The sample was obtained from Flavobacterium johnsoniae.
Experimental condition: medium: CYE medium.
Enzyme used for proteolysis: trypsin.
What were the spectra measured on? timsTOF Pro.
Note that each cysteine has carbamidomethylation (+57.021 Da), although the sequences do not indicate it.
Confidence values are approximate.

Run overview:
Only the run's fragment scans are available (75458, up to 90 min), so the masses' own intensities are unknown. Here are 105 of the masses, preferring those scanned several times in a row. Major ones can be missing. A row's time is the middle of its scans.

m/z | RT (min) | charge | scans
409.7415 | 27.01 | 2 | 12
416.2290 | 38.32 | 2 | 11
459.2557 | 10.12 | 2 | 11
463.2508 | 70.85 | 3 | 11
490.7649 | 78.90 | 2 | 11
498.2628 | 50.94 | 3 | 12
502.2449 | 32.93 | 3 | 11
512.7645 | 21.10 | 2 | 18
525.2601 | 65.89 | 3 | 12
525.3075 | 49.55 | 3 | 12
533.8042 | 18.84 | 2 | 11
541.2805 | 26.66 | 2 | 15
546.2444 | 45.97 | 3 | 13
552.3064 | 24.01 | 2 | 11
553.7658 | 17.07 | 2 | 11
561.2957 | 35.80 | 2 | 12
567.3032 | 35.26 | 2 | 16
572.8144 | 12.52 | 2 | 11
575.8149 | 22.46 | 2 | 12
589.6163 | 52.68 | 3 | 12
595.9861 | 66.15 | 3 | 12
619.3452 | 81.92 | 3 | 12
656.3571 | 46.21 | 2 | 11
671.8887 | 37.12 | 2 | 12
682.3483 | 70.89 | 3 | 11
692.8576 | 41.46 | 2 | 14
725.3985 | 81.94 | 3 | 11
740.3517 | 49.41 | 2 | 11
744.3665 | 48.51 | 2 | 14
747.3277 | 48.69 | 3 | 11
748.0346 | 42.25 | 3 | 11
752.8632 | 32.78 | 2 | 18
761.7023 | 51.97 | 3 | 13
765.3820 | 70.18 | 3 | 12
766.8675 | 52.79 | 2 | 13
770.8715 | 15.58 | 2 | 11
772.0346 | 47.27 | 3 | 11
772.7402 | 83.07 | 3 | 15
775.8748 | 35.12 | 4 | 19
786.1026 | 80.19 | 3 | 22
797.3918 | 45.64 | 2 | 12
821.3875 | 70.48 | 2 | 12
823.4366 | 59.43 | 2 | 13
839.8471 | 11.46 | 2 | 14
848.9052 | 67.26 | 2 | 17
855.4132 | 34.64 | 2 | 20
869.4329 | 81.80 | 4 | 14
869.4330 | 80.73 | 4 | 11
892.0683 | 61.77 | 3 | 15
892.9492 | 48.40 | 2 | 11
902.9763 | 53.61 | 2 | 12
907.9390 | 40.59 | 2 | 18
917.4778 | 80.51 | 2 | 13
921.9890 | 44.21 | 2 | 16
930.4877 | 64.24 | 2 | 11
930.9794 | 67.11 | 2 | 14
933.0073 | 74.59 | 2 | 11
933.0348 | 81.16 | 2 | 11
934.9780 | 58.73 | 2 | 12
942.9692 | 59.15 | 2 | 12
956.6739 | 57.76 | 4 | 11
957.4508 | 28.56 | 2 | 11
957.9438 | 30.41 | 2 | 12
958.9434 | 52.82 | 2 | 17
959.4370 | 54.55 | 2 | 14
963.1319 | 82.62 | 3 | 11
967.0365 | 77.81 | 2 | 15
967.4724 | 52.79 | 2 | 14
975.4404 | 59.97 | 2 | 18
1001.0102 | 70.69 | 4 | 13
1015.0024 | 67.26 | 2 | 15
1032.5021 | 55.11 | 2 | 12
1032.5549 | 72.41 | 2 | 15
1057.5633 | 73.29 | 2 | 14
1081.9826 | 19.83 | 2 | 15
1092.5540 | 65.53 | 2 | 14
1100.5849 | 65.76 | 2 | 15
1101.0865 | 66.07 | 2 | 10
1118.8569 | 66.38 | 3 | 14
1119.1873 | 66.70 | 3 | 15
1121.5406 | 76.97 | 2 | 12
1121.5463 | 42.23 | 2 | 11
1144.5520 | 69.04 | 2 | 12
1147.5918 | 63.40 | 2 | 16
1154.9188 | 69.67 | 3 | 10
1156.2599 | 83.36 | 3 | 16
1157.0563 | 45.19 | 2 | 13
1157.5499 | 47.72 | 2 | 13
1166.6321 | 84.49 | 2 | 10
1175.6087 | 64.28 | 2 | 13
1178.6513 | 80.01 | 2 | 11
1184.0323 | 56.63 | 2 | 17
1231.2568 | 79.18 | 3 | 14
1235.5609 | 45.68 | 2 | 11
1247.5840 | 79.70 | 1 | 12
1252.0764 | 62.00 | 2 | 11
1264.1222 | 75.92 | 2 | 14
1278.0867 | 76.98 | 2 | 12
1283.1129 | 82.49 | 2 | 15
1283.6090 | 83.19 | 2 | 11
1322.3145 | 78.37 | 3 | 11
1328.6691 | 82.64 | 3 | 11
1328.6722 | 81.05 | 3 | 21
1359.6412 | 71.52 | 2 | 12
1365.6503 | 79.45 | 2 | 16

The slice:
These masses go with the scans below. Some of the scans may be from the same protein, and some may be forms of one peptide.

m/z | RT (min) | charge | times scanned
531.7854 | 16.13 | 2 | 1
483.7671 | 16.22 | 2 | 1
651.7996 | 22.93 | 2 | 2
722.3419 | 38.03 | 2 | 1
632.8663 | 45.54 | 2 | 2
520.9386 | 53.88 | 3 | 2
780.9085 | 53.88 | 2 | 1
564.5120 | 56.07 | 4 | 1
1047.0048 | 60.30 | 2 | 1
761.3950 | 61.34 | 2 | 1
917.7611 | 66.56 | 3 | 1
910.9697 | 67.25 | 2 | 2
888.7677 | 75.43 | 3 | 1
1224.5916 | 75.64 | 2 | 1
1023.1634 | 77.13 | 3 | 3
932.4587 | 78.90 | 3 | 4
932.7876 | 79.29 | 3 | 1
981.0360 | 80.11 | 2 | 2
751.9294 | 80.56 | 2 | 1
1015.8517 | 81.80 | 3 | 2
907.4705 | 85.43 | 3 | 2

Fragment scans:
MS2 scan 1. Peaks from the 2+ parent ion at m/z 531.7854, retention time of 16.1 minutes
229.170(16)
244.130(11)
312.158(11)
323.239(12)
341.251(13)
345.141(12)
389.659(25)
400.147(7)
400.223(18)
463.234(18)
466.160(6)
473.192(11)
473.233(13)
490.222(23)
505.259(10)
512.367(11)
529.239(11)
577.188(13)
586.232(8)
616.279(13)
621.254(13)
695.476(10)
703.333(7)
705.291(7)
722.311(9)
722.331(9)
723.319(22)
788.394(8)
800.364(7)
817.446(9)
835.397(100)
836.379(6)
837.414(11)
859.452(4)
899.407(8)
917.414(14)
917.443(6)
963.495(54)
Candidates, best first:
1. VKLTMGDGNK | firm
Source protein: Uncharacterized protein (SAMN05444388_102622, A0A1M5JNG4)
Assigned peaks:
244.130,y2-NH3
323.239,b3-H2O
341.251,b3
473.192,y5-NH3
473.233,y9-H2O++
490.222,y5
621.254,y6
705.291,y7-NH3
722.311,y7
835.397,y8
899.407,b9-NH3
963.495,y9

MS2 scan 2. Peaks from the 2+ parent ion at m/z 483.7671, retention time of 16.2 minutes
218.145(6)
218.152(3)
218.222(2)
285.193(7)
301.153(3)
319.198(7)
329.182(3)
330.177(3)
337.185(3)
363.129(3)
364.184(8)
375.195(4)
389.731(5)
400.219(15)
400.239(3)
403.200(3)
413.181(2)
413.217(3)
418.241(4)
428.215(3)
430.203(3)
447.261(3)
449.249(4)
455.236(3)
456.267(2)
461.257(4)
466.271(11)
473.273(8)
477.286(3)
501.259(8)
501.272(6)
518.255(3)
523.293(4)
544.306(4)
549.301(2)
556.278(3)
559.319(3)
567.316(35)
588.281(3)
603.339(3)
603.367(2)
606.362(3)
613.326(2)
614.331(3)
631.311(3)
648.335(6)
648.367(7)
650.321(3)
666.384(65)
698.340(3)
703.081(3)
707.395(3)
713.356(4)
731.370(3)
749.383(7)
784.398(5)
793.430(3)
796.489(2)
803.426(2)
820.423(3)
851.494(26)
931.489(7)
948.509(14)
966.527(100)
Candidates, best first: unidentified

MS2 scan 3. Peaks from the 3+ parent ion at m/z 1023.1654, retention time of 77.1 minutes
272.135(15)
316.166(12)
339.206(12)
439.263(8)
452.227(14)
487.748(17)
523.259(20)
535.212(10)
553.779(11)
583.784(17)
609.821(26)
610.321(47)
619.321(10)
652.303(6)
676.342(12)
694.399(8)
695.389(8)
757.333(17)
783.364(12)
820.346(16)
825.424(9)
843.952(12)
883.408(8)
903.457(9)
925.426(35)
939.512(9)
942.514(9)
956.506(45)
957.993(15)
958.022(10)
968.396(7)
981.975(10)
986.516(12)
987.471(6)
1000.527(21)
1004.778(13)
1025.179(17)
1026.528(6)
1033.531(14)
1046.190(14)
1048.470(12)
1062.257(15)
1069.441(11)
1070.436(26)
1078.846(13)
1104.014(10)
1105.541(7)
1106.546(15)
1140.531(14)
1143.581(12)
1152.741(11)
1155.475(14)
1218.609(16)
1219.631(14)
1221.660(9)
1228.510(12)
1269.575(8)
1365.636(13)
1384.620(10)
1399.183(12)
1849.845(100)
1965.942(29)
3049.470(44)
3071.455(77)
Candidates, best first:
1. DRFSIGINAMLPIQQNLSN[Deamidated]GNMEANYR | tentative
2. DRFSIGINAMLPIQQNLSNGN[Deamidated]MEANYR | speculative
3. DRFSIGINAMLPIQQN[Deamidated]LSNGNMEANYR | speculative
4. DRFSIGINAMLPIQQ[Deamidated]NLSNGNMEANYR | speculative
Source protein: Transporter (SAMN05444388_102590, A0A1M5JLB0)
Assigned peaks (top candidate):
272.135,b2
316.166,internal AML
452.227,y3
487.748,b9++
523.259,y4
535.212,y9++
609.821,b11++
619.321,b5
652.303,y5
676.342,b6
820.346,y14++
903.457,b8
925.426,y16++
956.506,b17++
981.975,y17++
1069.441,y9
1105.541,b10
1218.609,b11
1269.575,y11
1365.636,b25++
1849.845,y16

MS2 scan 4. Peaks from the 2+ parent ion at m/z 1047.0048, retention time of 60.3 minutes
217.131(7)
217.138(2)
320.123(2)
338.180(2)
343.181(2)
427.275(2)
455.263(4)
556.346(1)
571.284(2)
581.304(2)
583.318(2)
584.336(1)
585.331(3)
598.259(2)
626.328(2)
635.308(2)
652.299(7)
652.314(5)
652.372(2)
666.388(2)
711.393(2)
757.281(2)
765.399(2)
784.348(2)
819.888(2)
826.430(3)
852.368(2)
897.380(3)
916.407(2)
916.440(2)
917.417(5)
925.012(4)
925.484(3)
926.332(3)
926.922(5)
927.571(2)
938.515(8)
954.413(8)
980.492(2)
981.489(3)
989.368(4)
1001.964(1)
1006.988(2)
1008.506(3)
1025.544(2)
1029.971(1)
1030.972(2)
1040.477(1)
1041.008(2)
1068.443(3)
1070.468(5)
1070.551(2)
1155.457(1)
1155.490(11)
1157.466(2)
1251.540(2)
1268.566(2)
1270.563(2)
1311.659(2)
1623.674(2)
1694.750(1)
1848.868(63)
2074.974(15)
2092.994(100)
Candidates, best first:
1. MLPIQQNLSNGNMEANYR | firm
Source protein: Transporter (SAMN05444388_102590, A0A1M5JLB0)
Assigned peaks:
217.138,a2
338.180,y2
427.275,a4
455.263,b4
581.304,internal PIQQN
583.318,b5
652.299,y5
711.393,b6
897.380,y7
916.407,y16-NH3++
938.515,b8
954.413,y8
981.489,y17++
1008.506,b9-NH3
1025.544,b9
1068.443,y9
1155.490,y10
1251.540,y11-NH3
1268.566,y11
1848.868,y16
2092.994,p

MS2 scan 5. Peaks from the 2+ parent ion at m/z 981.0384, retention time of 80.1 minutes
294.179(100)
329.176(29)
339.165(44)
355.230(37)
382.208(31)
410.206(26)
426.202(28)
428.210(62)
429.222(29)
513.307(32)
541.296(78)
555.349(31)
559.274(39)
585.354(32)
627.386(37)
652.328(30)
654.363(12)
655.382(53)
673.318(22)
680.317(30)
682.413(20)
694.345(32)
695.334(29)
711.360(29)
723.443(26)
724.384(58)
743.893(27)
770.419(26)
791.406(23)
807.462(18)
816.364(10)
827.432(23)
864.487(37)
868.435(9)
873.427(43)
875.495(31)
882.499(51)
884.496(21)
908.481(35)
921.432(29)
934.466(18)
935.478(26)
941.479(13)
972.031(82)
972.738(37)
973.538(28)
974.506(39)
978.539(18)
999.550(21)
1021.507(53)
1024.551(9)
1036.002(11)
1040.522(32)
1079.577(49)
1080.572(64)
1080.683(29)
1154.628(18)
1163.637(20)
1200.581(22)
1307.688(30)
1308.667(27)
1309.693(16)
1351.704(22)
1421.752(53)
Candidates, best first:
1. EAGVALIDIGGGTTDLAIFK | good
Source protein: Cell division protein FtsA (ftsA, A5FIX0)
Assigned peaks:
294.179,y2
339.165,b4-H2O
410.206,b5-H2O
428.210,b5
513.307,a6
541.296,b6
807.462,y7
864.487,b9-H2O
882.499,b9
972.031,p-H2O++
978.539,b11-H2O
1079.577,y11
1080.572,y11 isotope
1307.688,y13

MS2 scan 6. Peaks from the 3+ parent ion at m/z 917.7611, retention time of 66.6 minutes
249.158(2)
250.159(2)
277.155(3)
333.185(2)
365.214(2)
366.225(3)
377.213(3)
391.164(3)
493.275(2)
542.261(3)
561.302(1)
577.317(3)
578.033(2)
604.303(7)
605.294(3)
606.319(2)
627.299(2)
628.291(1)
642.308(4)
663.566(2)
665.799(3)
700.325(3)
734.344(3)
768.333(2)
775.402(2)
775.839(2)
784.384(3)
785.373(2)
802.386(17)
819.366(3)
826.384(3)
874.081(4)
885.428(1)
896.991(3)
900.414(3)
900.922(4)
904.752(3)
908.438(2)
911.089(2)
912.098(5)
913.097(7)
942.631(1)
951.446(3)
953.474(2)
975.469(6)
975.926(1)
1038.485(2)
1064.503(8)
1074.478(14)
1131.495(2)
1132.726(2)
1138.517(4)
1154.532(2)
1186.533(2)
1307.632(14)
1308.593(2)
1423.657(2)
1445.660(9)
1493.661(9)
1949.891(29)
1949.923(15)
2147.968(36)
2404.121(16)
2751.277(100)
Candidates, best first:
1. FGLVWDGSNNGKGDFFFDADDNGKK at M+1 | speculative
Source protein: Predicted oxidoreductase (SAMN05444388_102144, A0A1M5ILV3), if the peptide is right
Assigned peaks:
561.302,y5
802.386,y14++
1074.478,y20++
1138.517,y10-H2O
2147.968,y20

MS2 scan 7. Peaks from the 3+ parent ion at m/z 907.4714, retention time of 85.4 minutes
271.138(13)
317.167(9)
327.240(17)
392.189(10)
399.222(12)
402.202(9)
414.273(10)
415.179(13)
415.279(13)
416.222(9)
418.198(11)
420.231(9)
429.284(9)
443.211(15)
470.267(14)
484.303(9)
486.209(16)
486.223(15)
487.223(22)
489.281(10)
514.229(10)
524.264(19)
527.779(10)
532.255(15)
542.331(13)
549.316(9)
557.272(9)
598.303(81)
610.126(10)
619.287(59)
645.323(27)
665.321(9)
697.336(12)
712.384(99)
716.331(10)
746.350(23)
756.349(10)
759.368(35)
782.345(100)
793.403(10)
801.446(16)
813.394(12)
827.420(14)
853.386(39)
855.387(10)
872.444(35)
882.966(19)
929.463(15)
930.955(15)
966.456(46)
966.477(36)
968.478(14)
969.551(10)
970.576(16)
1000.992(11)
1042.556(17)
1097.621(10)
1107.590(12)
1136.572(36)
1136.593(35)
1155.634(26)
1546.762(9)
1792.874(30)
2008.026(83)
Candidates, best first:
1. GIEADLIPFTVAENIGIIAYSPMER at M+1 | good
Source protein: Predicted oxidoreductase (SAMN05444388_102144, A0A1M5ILV3)
Assigned peaks:
418.198,y7-H2O++
486.223,b5
532.255,y4
619.287,y5
645.323,internal PFTVAE
712.384,b7
782.345,y6
853.386,y7
966.477,y8
1136.572,y10
1546.762,y14-NH3
2008.026,y18

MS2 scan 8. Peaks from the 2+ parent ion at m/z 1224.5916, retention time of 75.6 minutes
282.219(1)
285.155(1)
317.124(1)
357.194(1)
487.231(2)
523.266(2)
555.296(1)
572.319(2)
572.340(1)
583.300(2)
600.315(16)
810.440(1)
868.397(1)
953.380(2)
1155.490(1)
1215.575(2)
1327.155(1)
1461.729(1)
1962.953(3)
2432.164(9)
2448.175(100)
Candidates, best first:
1. GINAMLPIQQNLSNGNMEANYR | good
Source protein: Transporter (SAMN05444388_102590, A0A1M5JLB0)
Assigned peaks:
285.155,b3
487.231,b5
523.266,y4
572.319,a6
583.300,b6-NH3
600.315,b6
810.440,b8
1155.490,y10
1215.575,p-H2O++
2448.175,p

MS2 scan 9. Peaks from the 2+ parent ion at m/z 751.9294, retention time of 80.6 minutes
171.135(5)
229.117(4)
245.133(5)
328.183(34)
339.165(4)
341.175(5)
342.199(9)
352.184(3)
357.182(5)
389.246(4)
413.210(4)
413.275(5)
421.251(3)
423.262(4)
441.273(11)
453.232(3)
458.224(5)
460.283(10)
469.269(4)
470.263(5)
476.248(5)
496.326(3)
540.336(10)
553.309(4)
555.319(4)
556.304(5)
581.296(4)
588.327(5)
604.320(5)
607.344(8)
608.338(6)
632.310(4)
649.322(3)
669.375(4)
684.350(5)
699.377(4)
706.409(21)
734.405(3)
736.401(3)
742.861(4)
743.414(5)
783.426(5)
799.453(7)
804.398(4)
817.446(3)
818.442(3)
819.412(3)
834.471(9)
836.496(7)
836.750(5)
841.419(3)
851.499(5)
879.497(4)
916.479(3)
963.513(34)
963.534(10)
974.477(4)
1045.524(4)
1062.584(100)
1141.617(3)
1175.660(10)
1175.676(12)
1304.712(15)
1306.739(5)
Candidates, best first:
1. VVEIVEQVFAEIK | firm
Source protein: Cell division protein FtsA (ftsA, A5FIX0)
Assigned peaks:
229.117,internal VE
328.183,b3
342.199,internal VEI
389.246,y3
413.275,a4
423.262,b4-H2O
441.273,b4
460.283,y4
470.263,internal IVEQ
540.336,b5
588.327,y10++
607.344,y5
669.375,b6
706.409,y6
743.414,p-NH3++
817.446,y7-NH3
834.471,y7
879.497,b8-NH3
963.513,y8
1062.584,y9
1175.660,y10
1304.712,y11

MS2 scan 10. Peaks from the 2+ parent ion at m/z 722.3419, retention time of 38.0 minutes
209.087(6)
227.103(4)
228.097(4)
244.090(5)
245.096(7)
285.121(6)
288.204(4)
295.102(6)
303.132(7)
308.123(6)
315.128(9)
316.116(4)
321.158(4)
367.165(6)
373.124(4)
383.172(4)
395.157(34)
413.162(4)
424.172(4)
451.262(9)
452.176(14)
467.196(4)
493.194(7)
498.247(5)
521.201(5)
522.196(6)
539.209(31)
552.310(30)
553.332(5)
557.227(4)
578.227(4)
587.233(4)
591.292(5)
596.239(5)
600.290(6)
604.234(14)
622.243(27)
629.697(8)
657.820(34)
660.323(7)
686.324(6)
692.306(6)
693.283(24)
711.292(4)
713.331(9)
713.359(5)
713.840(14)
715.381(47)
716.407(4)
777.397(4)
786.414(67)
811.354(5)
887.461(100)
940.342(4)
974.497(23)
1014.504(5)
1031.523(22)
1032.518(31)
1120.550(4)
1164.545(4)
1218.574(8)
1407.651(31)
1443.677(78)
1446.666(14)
Candidates, best first:
1. EPGEGSTAYTYIR | firm
Source protein: Uncharacterized protein (SAMN05444388_102622, A0A1M5JNG4)
Assigned peaks:
227.103,b2
288.204,y2
395.157,b4-H2O
413.162,b4
451.262,y3
452.176,b5-H2O
539.209,b6-H2O
552.310,y4
557.227,b6
600.290,y11-H2O++
657.820,y12++
711.292,b8-H2O
713.331,p-H2O++
713.840,p-NH3++
715.381,y5
786.414,y6
887.461,y7
974.497,y8
1014.504,y9-NH3
1031.523,y9
1443.677,p

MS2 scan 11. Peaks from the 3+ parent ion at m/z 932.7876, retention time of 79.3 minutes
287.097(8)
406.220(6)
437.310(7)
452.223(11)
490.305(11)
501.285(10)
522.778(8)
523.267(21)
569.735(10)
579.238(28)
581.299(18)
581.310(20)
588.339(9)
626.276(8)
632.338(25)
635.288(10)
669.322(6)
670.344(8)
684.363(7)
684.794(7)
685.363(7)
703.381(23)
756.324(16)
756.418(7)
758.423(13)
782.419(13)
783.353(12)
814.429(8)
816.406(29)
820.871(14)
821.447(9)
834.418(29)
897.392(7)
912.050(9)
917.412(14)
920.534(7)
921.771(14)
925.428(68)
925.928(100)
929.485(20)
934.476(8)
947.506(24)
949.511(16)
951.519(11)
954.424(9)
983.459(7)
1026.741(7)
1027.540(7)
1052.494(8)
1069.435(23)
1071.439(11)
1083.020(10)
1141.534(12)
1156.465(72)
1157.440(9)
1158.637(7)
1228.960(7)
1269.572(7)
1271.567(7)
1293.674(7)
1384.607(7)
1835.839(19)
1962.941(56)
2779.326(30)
Candidates, best first:
1. FSIGINAMLPIQQNLSN[Deamidated]GNMEANYR | firm
Source protein: Transporter (SAMN05444388_102590, A0A1M5JLB0)
Assigned peaks:
287.097,internal N[Deamidated]GN
452.223,y3
523.267,y4
569.735,y10-H2O++
581.310,internal PIQQN
626.276,y11-H2O++
632.338,b6
635.288,y11++
685.363,b7-H2O
703.381,b7
756.324,y13++
783.353,y6
816.406,b8-H2O
834.418,b8
897.392,y7
925.428,y16++
925.928,y16++ isotope
929.485,b9-H2O
947.506,b9
954.424,y8
1027.540,b10-NH3
1069.435,y9
1083.020,y19++
1156.465,y10
1269.572,y11
1962.941,y17

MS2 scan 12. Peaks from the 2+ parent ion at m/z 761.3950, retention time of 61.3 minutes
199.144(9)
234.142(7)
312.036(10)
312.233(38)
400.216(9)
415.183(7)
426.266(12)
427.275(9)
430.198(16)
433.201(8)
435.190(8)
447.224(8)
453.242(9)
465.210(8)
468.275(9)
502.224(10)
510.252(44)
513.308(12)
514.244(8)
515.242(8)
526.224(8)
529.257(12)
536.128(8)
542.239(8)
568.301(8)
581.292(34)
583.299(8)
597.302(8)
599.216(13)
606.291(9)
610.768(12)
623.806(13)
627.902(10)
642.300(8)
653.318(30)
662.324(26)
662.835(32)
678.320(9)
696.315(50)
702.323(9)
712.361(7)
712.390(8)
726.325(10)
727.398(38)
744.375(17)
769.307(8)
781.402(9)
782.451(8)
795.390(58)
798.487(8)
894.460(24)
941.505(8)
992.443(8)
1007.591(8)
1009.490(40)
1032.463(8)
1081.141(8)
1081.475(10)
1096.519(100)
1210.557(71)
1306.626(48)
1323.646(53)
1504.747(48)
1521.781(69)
Candidates, best first:
1. VVLNSDVVDAEFSK | firm
Source protein: Hypothetical lipoprotein (Fjoh_1393, A5FK44)
Assigned peaks:
199.144,b2
234.142,y2
312.233,b3
415.183,internal VDAE
426.266,b4
435.190,internal AEFS
510.252,y4
513.308,b5
581.292,y5
653.318,y12-H2O++
662.324,y12++
678.320,y6-H2O
696.315,y6
727.398,b7
795.390,y7
894.460,y8
941.505,b9
992.443,y9-NH3
1009.490,y9
1096.519,y10
1210.557,y11
1306.626,y12-NH3
1323.646,y12
1521.781,p

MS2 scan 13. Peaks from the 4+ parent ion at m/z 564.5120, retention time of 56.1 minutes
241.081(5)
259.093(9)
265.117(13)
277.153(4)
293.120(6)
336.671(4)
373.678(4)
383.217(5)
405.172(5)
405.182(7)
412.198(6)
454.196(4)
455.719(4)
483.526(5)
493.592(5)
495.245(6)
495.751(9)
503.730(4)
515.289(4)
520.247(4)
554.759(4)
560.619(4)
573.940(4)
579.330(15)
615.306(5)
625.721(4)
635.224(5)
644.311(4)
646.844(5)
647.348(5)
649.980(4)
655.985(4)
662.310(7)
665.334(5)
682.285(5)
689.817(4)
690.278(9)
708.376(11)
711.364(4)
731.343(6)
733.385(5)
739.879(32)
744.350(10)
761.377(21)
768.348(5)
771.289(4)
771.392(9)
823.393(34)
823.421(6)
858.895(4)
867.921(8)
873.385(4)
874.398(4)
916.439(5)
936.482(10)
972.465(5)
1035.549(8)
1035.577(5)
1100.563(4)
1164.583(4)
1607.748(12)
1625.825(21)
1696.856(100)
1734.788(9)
Candidates, best first:
1. YEVEENYVEKVETMEHAR | good
Source protein: Cell division protein FtsA (ftsA, A5FIX0)
Assigned peaks:
265.117,a2
293.120,b2
383.217,y3
615.306,y10++
744.350,y6
867.921,y14++
873.385,y7
972.465,y8
1100.563,y9

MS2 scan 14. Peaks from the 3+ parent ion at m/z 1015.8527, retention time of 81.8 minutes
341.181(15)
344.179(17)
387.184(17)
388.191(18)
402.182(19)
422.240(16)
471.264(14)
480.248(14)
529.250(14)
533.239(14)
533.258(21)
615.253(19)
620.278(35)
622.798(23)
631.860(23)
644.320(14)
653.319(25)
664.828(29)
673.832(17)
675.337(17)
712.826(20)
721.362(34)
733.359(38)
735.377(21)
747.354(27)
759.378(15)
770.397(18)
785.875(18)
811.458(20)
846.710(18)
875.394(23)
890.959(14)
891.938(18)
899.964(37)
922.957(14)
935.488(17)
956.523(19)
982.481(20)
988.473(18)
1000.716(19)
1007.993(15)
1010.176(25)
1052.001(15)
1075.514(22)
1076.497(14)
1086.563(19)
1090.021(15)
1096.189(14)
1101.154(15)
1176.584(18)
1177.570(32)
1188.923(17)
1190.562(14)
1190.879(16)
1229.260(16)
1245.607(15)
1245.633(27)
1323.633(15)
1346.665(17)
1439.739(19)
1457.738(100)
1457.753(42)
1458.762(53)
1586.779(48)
Candidates, best first:
1. CIQSSGIELSGLTLEPLASADAVLSQEEK | good
Source protein: Cell division protein FtsA (ftsA, A5FIX0)
Assigned peaks:
344.179,internal TLE
387.184,y3-H2O
402.182,b3
533.258,y4
615.253,b6-H2O
620.278,y5
733.359,y6
875.394,b8
988.473,b9
1010.176,p-NH3+++
1075.514,b10
1176.584,y11
1245.607,b12
1346.665,b13
1439.739,y14-H2O
1457.753,y14
1458.762,y14 isotope
1586.779,y15

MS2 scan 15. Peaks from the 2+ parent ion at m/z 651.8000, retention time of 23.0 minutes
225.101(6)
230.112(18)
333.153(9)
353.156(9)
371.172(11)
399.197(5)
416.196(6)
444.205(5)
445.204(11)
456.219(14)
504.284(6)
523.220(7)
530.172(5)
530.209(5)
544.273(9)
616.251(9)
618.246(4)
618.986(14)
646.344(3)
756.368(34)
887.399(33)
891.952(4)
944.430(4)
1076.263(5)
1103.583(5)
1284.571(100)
Candidates, best first:
1. QTWMSNVGHDK | firm
Source protein: GTPase HflX (hflX, A5FKR3)
Assigned peaks:
230.112,b2
399.197,y3
416.196,b3
444.205,y8++
456.219,y4
530.209,b4-NH3
616.251,b5-H2O
756.368,y7
887.399,y8

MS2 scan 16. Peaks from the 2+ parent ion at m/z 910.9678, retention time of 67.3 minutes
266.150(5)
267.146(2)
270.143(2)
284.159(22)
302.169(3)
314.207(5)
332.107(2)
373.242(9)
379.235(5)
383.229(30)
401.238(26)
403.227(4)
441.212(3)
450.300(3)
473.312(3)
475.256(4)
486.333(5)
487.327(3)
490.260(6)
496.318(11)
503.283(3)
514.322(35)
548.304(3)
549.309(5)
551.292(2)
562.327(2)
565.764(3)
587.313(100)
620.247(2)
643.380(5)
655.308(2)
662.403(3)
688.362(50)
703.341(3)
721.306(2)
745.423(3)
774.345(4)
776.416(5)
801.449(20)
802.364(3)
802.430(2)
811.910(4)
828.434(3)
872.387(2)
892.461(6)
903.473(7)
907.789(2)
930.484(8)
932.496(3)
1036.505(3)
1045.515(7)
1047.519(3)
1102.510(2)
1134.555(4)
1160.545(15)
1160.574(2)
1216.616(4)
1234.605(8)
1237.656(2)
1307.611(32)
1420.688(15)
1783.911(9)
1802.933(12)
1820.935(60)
Candidates, best first:
1. ISTVIFDDELTPSQQK | firm
Source protein: GTPase HflX (hflX, A5FKR3)
Assigned peaks:
284.159,b3-H2O
302.169,b3
314.207,internal TVI
373.242,a4
383.229,b4-H2O
401.238,b4
403.227,y3
475.256,internal VIFD
490.260,y4
496.318,b5-H2O
514.322,b5
587.313,y5
643.380,b6-H2O
688.362,y6
776.416,b7
801.449,y7
930.484,y8
1045.515,y9
1160.545,y10
1216.616,b11-H2O
1234.605,b11
1307.611,y11
1420.688,y12

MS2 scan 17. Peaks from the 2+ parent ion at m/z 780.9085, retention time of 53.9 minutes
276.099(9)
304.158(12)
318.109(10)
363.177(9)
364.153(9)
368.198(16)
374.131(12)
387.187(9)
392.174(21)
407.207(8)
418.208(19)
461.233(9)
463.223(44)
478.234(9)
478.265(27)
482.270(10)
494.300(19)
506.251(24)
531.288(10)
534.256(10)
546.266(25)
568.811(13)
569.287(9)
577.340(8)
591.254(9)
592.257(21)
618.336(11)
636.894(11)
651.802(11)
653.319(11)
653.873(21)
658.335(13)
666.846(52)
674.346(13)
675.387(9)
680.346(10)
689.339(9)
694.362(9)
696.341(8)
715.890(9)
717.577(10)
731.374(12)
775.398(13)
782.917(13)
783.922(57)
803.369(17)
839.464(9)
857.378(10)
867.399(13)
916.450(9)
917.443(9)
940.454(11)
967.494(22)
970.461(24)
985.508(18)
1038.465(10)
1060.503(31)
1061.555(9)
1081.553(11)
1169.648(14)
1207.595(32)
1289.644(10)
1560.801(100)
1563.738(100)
Candidates, best first:
1. VEYAIEQHPSFLK | firm
Source protein: Phospholipid/glycerol acyltransferase domain-containing protein (SAMN05444388_105142, A0A1M5NVM8)
Assigned peaks:
363.177,internal QHP
364.153,internal EYA
392.174,b3
463.223,b4
494.300,y4
534.256,b9++
658.335,y11-NH3++
666.846,y11++
731.374,y12++
967.494,y8-H2O
970.461,b8
985.508,y8
1081.553,y9-NH3
1169.648,y10
1560.801,p

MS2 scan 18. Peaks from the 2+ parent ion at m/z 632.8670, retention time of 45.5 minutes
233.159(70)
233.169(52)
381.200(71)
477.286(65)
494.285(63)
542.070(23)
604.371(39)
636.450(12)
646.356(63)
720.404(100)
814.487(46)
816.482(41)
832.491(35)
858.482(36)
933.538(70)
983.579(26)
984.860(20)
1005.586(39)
Candidates, best first:
1. LFATLDTTVRK | good
Source protein: GTPase HflX (hflX, A5FKR3)
Assigned peaks:
233.169,a2
494.285,y9-NH3++
604.371,y5
814.487,y7-H2O
832.491,y7
933.538,y8

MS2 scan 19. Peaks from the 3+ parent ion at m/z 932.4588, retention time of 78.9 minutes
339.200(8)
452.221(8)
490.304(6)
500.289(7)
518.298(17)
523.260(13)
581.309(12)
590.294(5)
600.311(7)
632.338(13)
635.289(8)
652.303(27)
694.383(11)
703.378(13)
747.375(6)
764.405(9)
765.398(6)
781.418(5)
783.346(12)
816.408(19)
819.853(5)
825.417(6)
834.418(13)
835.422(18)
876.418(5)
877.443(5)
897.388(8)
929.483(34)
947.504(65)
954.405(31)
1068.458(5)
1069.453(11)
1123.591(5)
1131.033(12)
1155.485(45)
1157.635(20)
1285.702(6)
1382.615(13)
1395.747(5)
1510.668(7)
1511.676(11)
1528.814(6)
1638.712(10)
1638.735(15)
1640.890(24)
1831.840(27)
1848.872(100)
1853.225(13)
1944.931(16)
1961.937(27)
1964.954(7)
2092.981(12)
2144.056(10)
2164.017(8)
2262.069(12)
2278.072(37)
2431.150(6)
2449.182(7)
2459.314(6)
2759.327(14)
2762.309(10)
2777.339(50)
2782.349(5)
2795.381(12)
Against scan 11, the neutral mass is about 0.99 Da lighter. The peaks in common include scan 11's b7, b8, b9, y3, y4, y6, y7 and y8. Shifted by that mass: scan 11's y9 to 1068.458, y10 to 1155.485, y17 to 1961.937.
Candidates, best first:
1. FSIGINAMLPIQQNLSNGNMEANYR | firm
Source protein: Transporter (SAMN05444388_102590, A0A1M5JLB0)
Assigned peaks:
339.200,internal PIQ
452.221,y3
490.304,a5
500.289,b5-H2O
518.298,b5
523.260,y4
632.338,b6
635.289,y5-NH3
652.303,y5
703.378,b7
783.346,y6
816.408,b8-H2O
819.853,y14++
834.418,b8
876.418,y15++
897.388,y7
929.483,b9-H2O
947.504,b9
954.405,y8
1068.458,y9
1131.033,y20-NH3++
1155.485,y10
1157.635,b11
1285.702,b12
1382.615,y12
1395.747,b13-H2O
1510.668,y13
1511.676,y13 isotope
1638.735,y14
1640.890,b15
1831.840,y16-NH3
1848.872,y16
1944.931,y17-NH3
1961.937,y17
2092.981,y18
2144.056,b20
2164.017,y19
2278.072,y20
2431.150,y22-NH3

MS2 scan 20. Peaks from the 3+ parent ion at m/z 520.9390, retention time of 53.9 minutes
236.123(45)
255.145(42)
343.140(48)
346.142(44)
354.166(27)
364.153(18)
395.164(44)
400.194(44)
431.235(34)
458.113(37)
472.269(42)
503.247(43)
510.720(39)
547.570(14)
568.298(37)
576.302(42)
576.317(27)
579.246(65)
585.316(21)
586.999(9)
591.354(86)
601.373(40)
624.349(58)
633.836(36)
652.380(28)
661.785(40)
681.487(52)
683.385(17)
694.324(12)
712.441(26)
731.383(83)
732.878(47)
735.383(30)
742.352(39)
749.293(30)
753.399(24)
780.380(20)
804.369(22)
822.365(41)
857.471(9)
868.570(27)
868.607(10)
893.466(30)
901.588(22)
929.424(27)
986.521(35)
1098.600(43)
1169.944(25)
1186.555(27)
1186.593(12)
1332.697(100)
Candidates, best first:
1. VEYAIEQHPSFLK | firm
Source protein: Phospholipid/glycerol acyltransferase domain-containing protein (SAMN05444388_105142, A0A1M5NVM8)
Assigned peaks:
346.142,internal EYA-H2O
364.153,internal EYA
576.302,b5
576.317,y10-H2O++
585.316,y10++
591.354,y5
731.383,y12++
1098.600,y9
1332.697,y11

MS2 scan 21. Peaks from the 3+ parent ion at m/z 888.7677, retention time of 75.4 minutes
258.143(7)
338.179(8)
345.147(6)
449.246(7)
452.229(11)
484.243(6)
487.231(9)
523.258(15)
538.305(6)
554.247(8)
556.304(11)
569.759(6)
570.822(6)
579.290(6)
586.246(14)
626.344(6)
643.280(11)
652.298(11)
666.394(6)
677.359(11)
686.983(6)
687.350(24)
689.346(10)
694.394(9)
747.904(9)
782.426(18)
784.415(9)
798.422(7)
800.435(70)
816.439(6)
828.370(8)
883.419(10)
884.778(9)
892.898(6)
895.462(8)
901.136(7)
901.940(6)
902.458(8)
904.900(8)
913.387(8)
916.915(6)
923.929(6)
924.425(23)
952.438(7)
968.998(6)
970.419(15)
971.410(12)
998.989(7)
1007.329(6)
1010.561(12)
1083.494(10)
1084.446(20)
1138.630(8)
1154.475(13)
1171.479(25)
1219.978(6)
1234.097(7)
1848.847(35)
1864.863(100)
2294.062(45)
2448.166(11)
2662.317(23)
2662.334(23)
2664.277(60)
Compared with scan 19, the neutral mass is about 131.07 Da lighter. Recurring here: that scan's y3, y4 and y5.
Candidates, best first:
1. SIGINAMLPIQQNLSNGNM[Oxidation]EANYR | firm
Source protein: Transporter (SAMN05444388_102590, A0A1M5JLB0)
Assigned peaks:
258.143,b3
338.179,y2
452.229,y3
523.258,y4
538.305,b6-H2O
554.247,y10-CH4SO++
556.304,b6
586.246,y10++
652.298,y5
687.350,b7
782.426,b8-H2O
800.435,b8
913.387,y7
923.929,y16-H2O++
924.425,y16-NH3++
970.419,y8
1010.561,b10
1084.446,y9
1138.630,b11
1154.475,y10-NH3
1171.479,y10
1864.863,y16
2294.062,y20
2664.277,p

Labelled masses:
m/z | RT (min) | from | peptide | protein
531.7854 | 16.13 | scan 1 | VKLTMGDGNK | Uncharacterized protein (A0A1M5JNG4)
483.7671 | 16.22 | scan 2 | unknown | -
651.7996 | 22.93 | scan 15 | QTWMSNVGHDK | hflX
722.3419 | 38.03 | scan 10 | EPGEGSTAYTYIR | Uncharacterized protein (A0A1M5JNG4)
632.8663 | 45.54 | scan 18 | LFATLDTTVRK | hflX
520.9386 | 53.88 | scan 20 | VEYAIEQHPSFLK | Phospholipid/glycerol acyltransferase domain-containing protein (A0A1M5NVM8)
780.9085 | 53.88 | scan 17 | VEYAIEQHPSFLK | Phospholipid/glycerol acyltransferase domain-containing protein (A0A1M5NVM8)
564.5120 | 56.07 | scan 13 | YEVEENYVEKVETMEHAR | ftsA
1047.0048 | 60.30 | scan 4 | MLPIQQNLSNGNMEANYR | Transporter (A0A1M5JLB0)
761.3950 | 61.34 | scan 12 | VVLNSDVVDAEFSK | Hypothetical lipoprotein (A5FK44)
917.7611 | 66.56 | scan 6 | FGLVWDGSNNGKGDFFFDADDNGKK at M+1 (only a guess) | Predicted oxidoreductase (A0A1M5ILV3), if the peptide is right
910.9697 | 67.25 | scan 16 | ISTVIFDDELTPSQQK | hflX
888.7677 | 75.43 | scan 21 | SIGINAMLPIQQNLSNGNM[Oxidation]EANYR | Transporter (A0A1M5JLB0)
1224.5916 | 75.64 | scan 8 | GINAMLPIQQNLSNGNMEANYR | Transporter (A0A1M5JLB0)
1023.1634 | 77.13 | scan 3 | DRFSIGINAMLPIQQNLSN[Deamidated]GNMEANYR (site uncertain) | Transporter (A0A1M5JLB0)
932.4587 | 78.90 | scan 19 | FSIGINAMLPIQQNLSNGNMEANYR | Transporter (A0A1M5JLB0)
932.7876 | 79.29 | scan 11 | FSIGINAMLPIQQNLSN[Deamidated]GNMEANYR | Transporter (A0A1M5JLB0)
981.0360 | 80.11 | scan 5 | EAGVALIDIGGGTTDLAIFK | ftsA
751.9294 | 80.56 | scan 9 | VVEIVEQVFAEIK | ftsA
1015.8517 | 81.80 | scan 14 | CIQSSGIELSGLTLEPLASADAVLSQEEK | ftsA
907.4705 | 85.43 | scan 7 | GIEADLIPFTVAENIGIIAYSPMER at M+1 | Predicted oxidoreductase (A0A1M5ILV3)

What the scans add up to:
- Scans 1 and 10: 2 peptides of Uncharacterized protein (SAMN05444388_102622, A0A1M5JNG4). These scans cover residues 98-110 and 190-199 of its 207 residues.
- Scans 3, 4, 8, 11, 19 and 21: 5 peptides of Transporter (SAMN05444388_102590, A0A1M5JLB0). These scans cover residues 284-310 of its 319 residues.
- Scans 5, 9, 13 and 14: 4 peptides of Cell division protein FtsA (ftsA, A5FIX0). These scans cover residues 173-221, 300-312 and 417-434 of its 470 residues.
- Scans 15, 16 and 18: 3 peptides of GTPase HflX (hflX, A5FKR3). These scans cover residues 79-94, 230-240 and 349-359 of its 409 residues.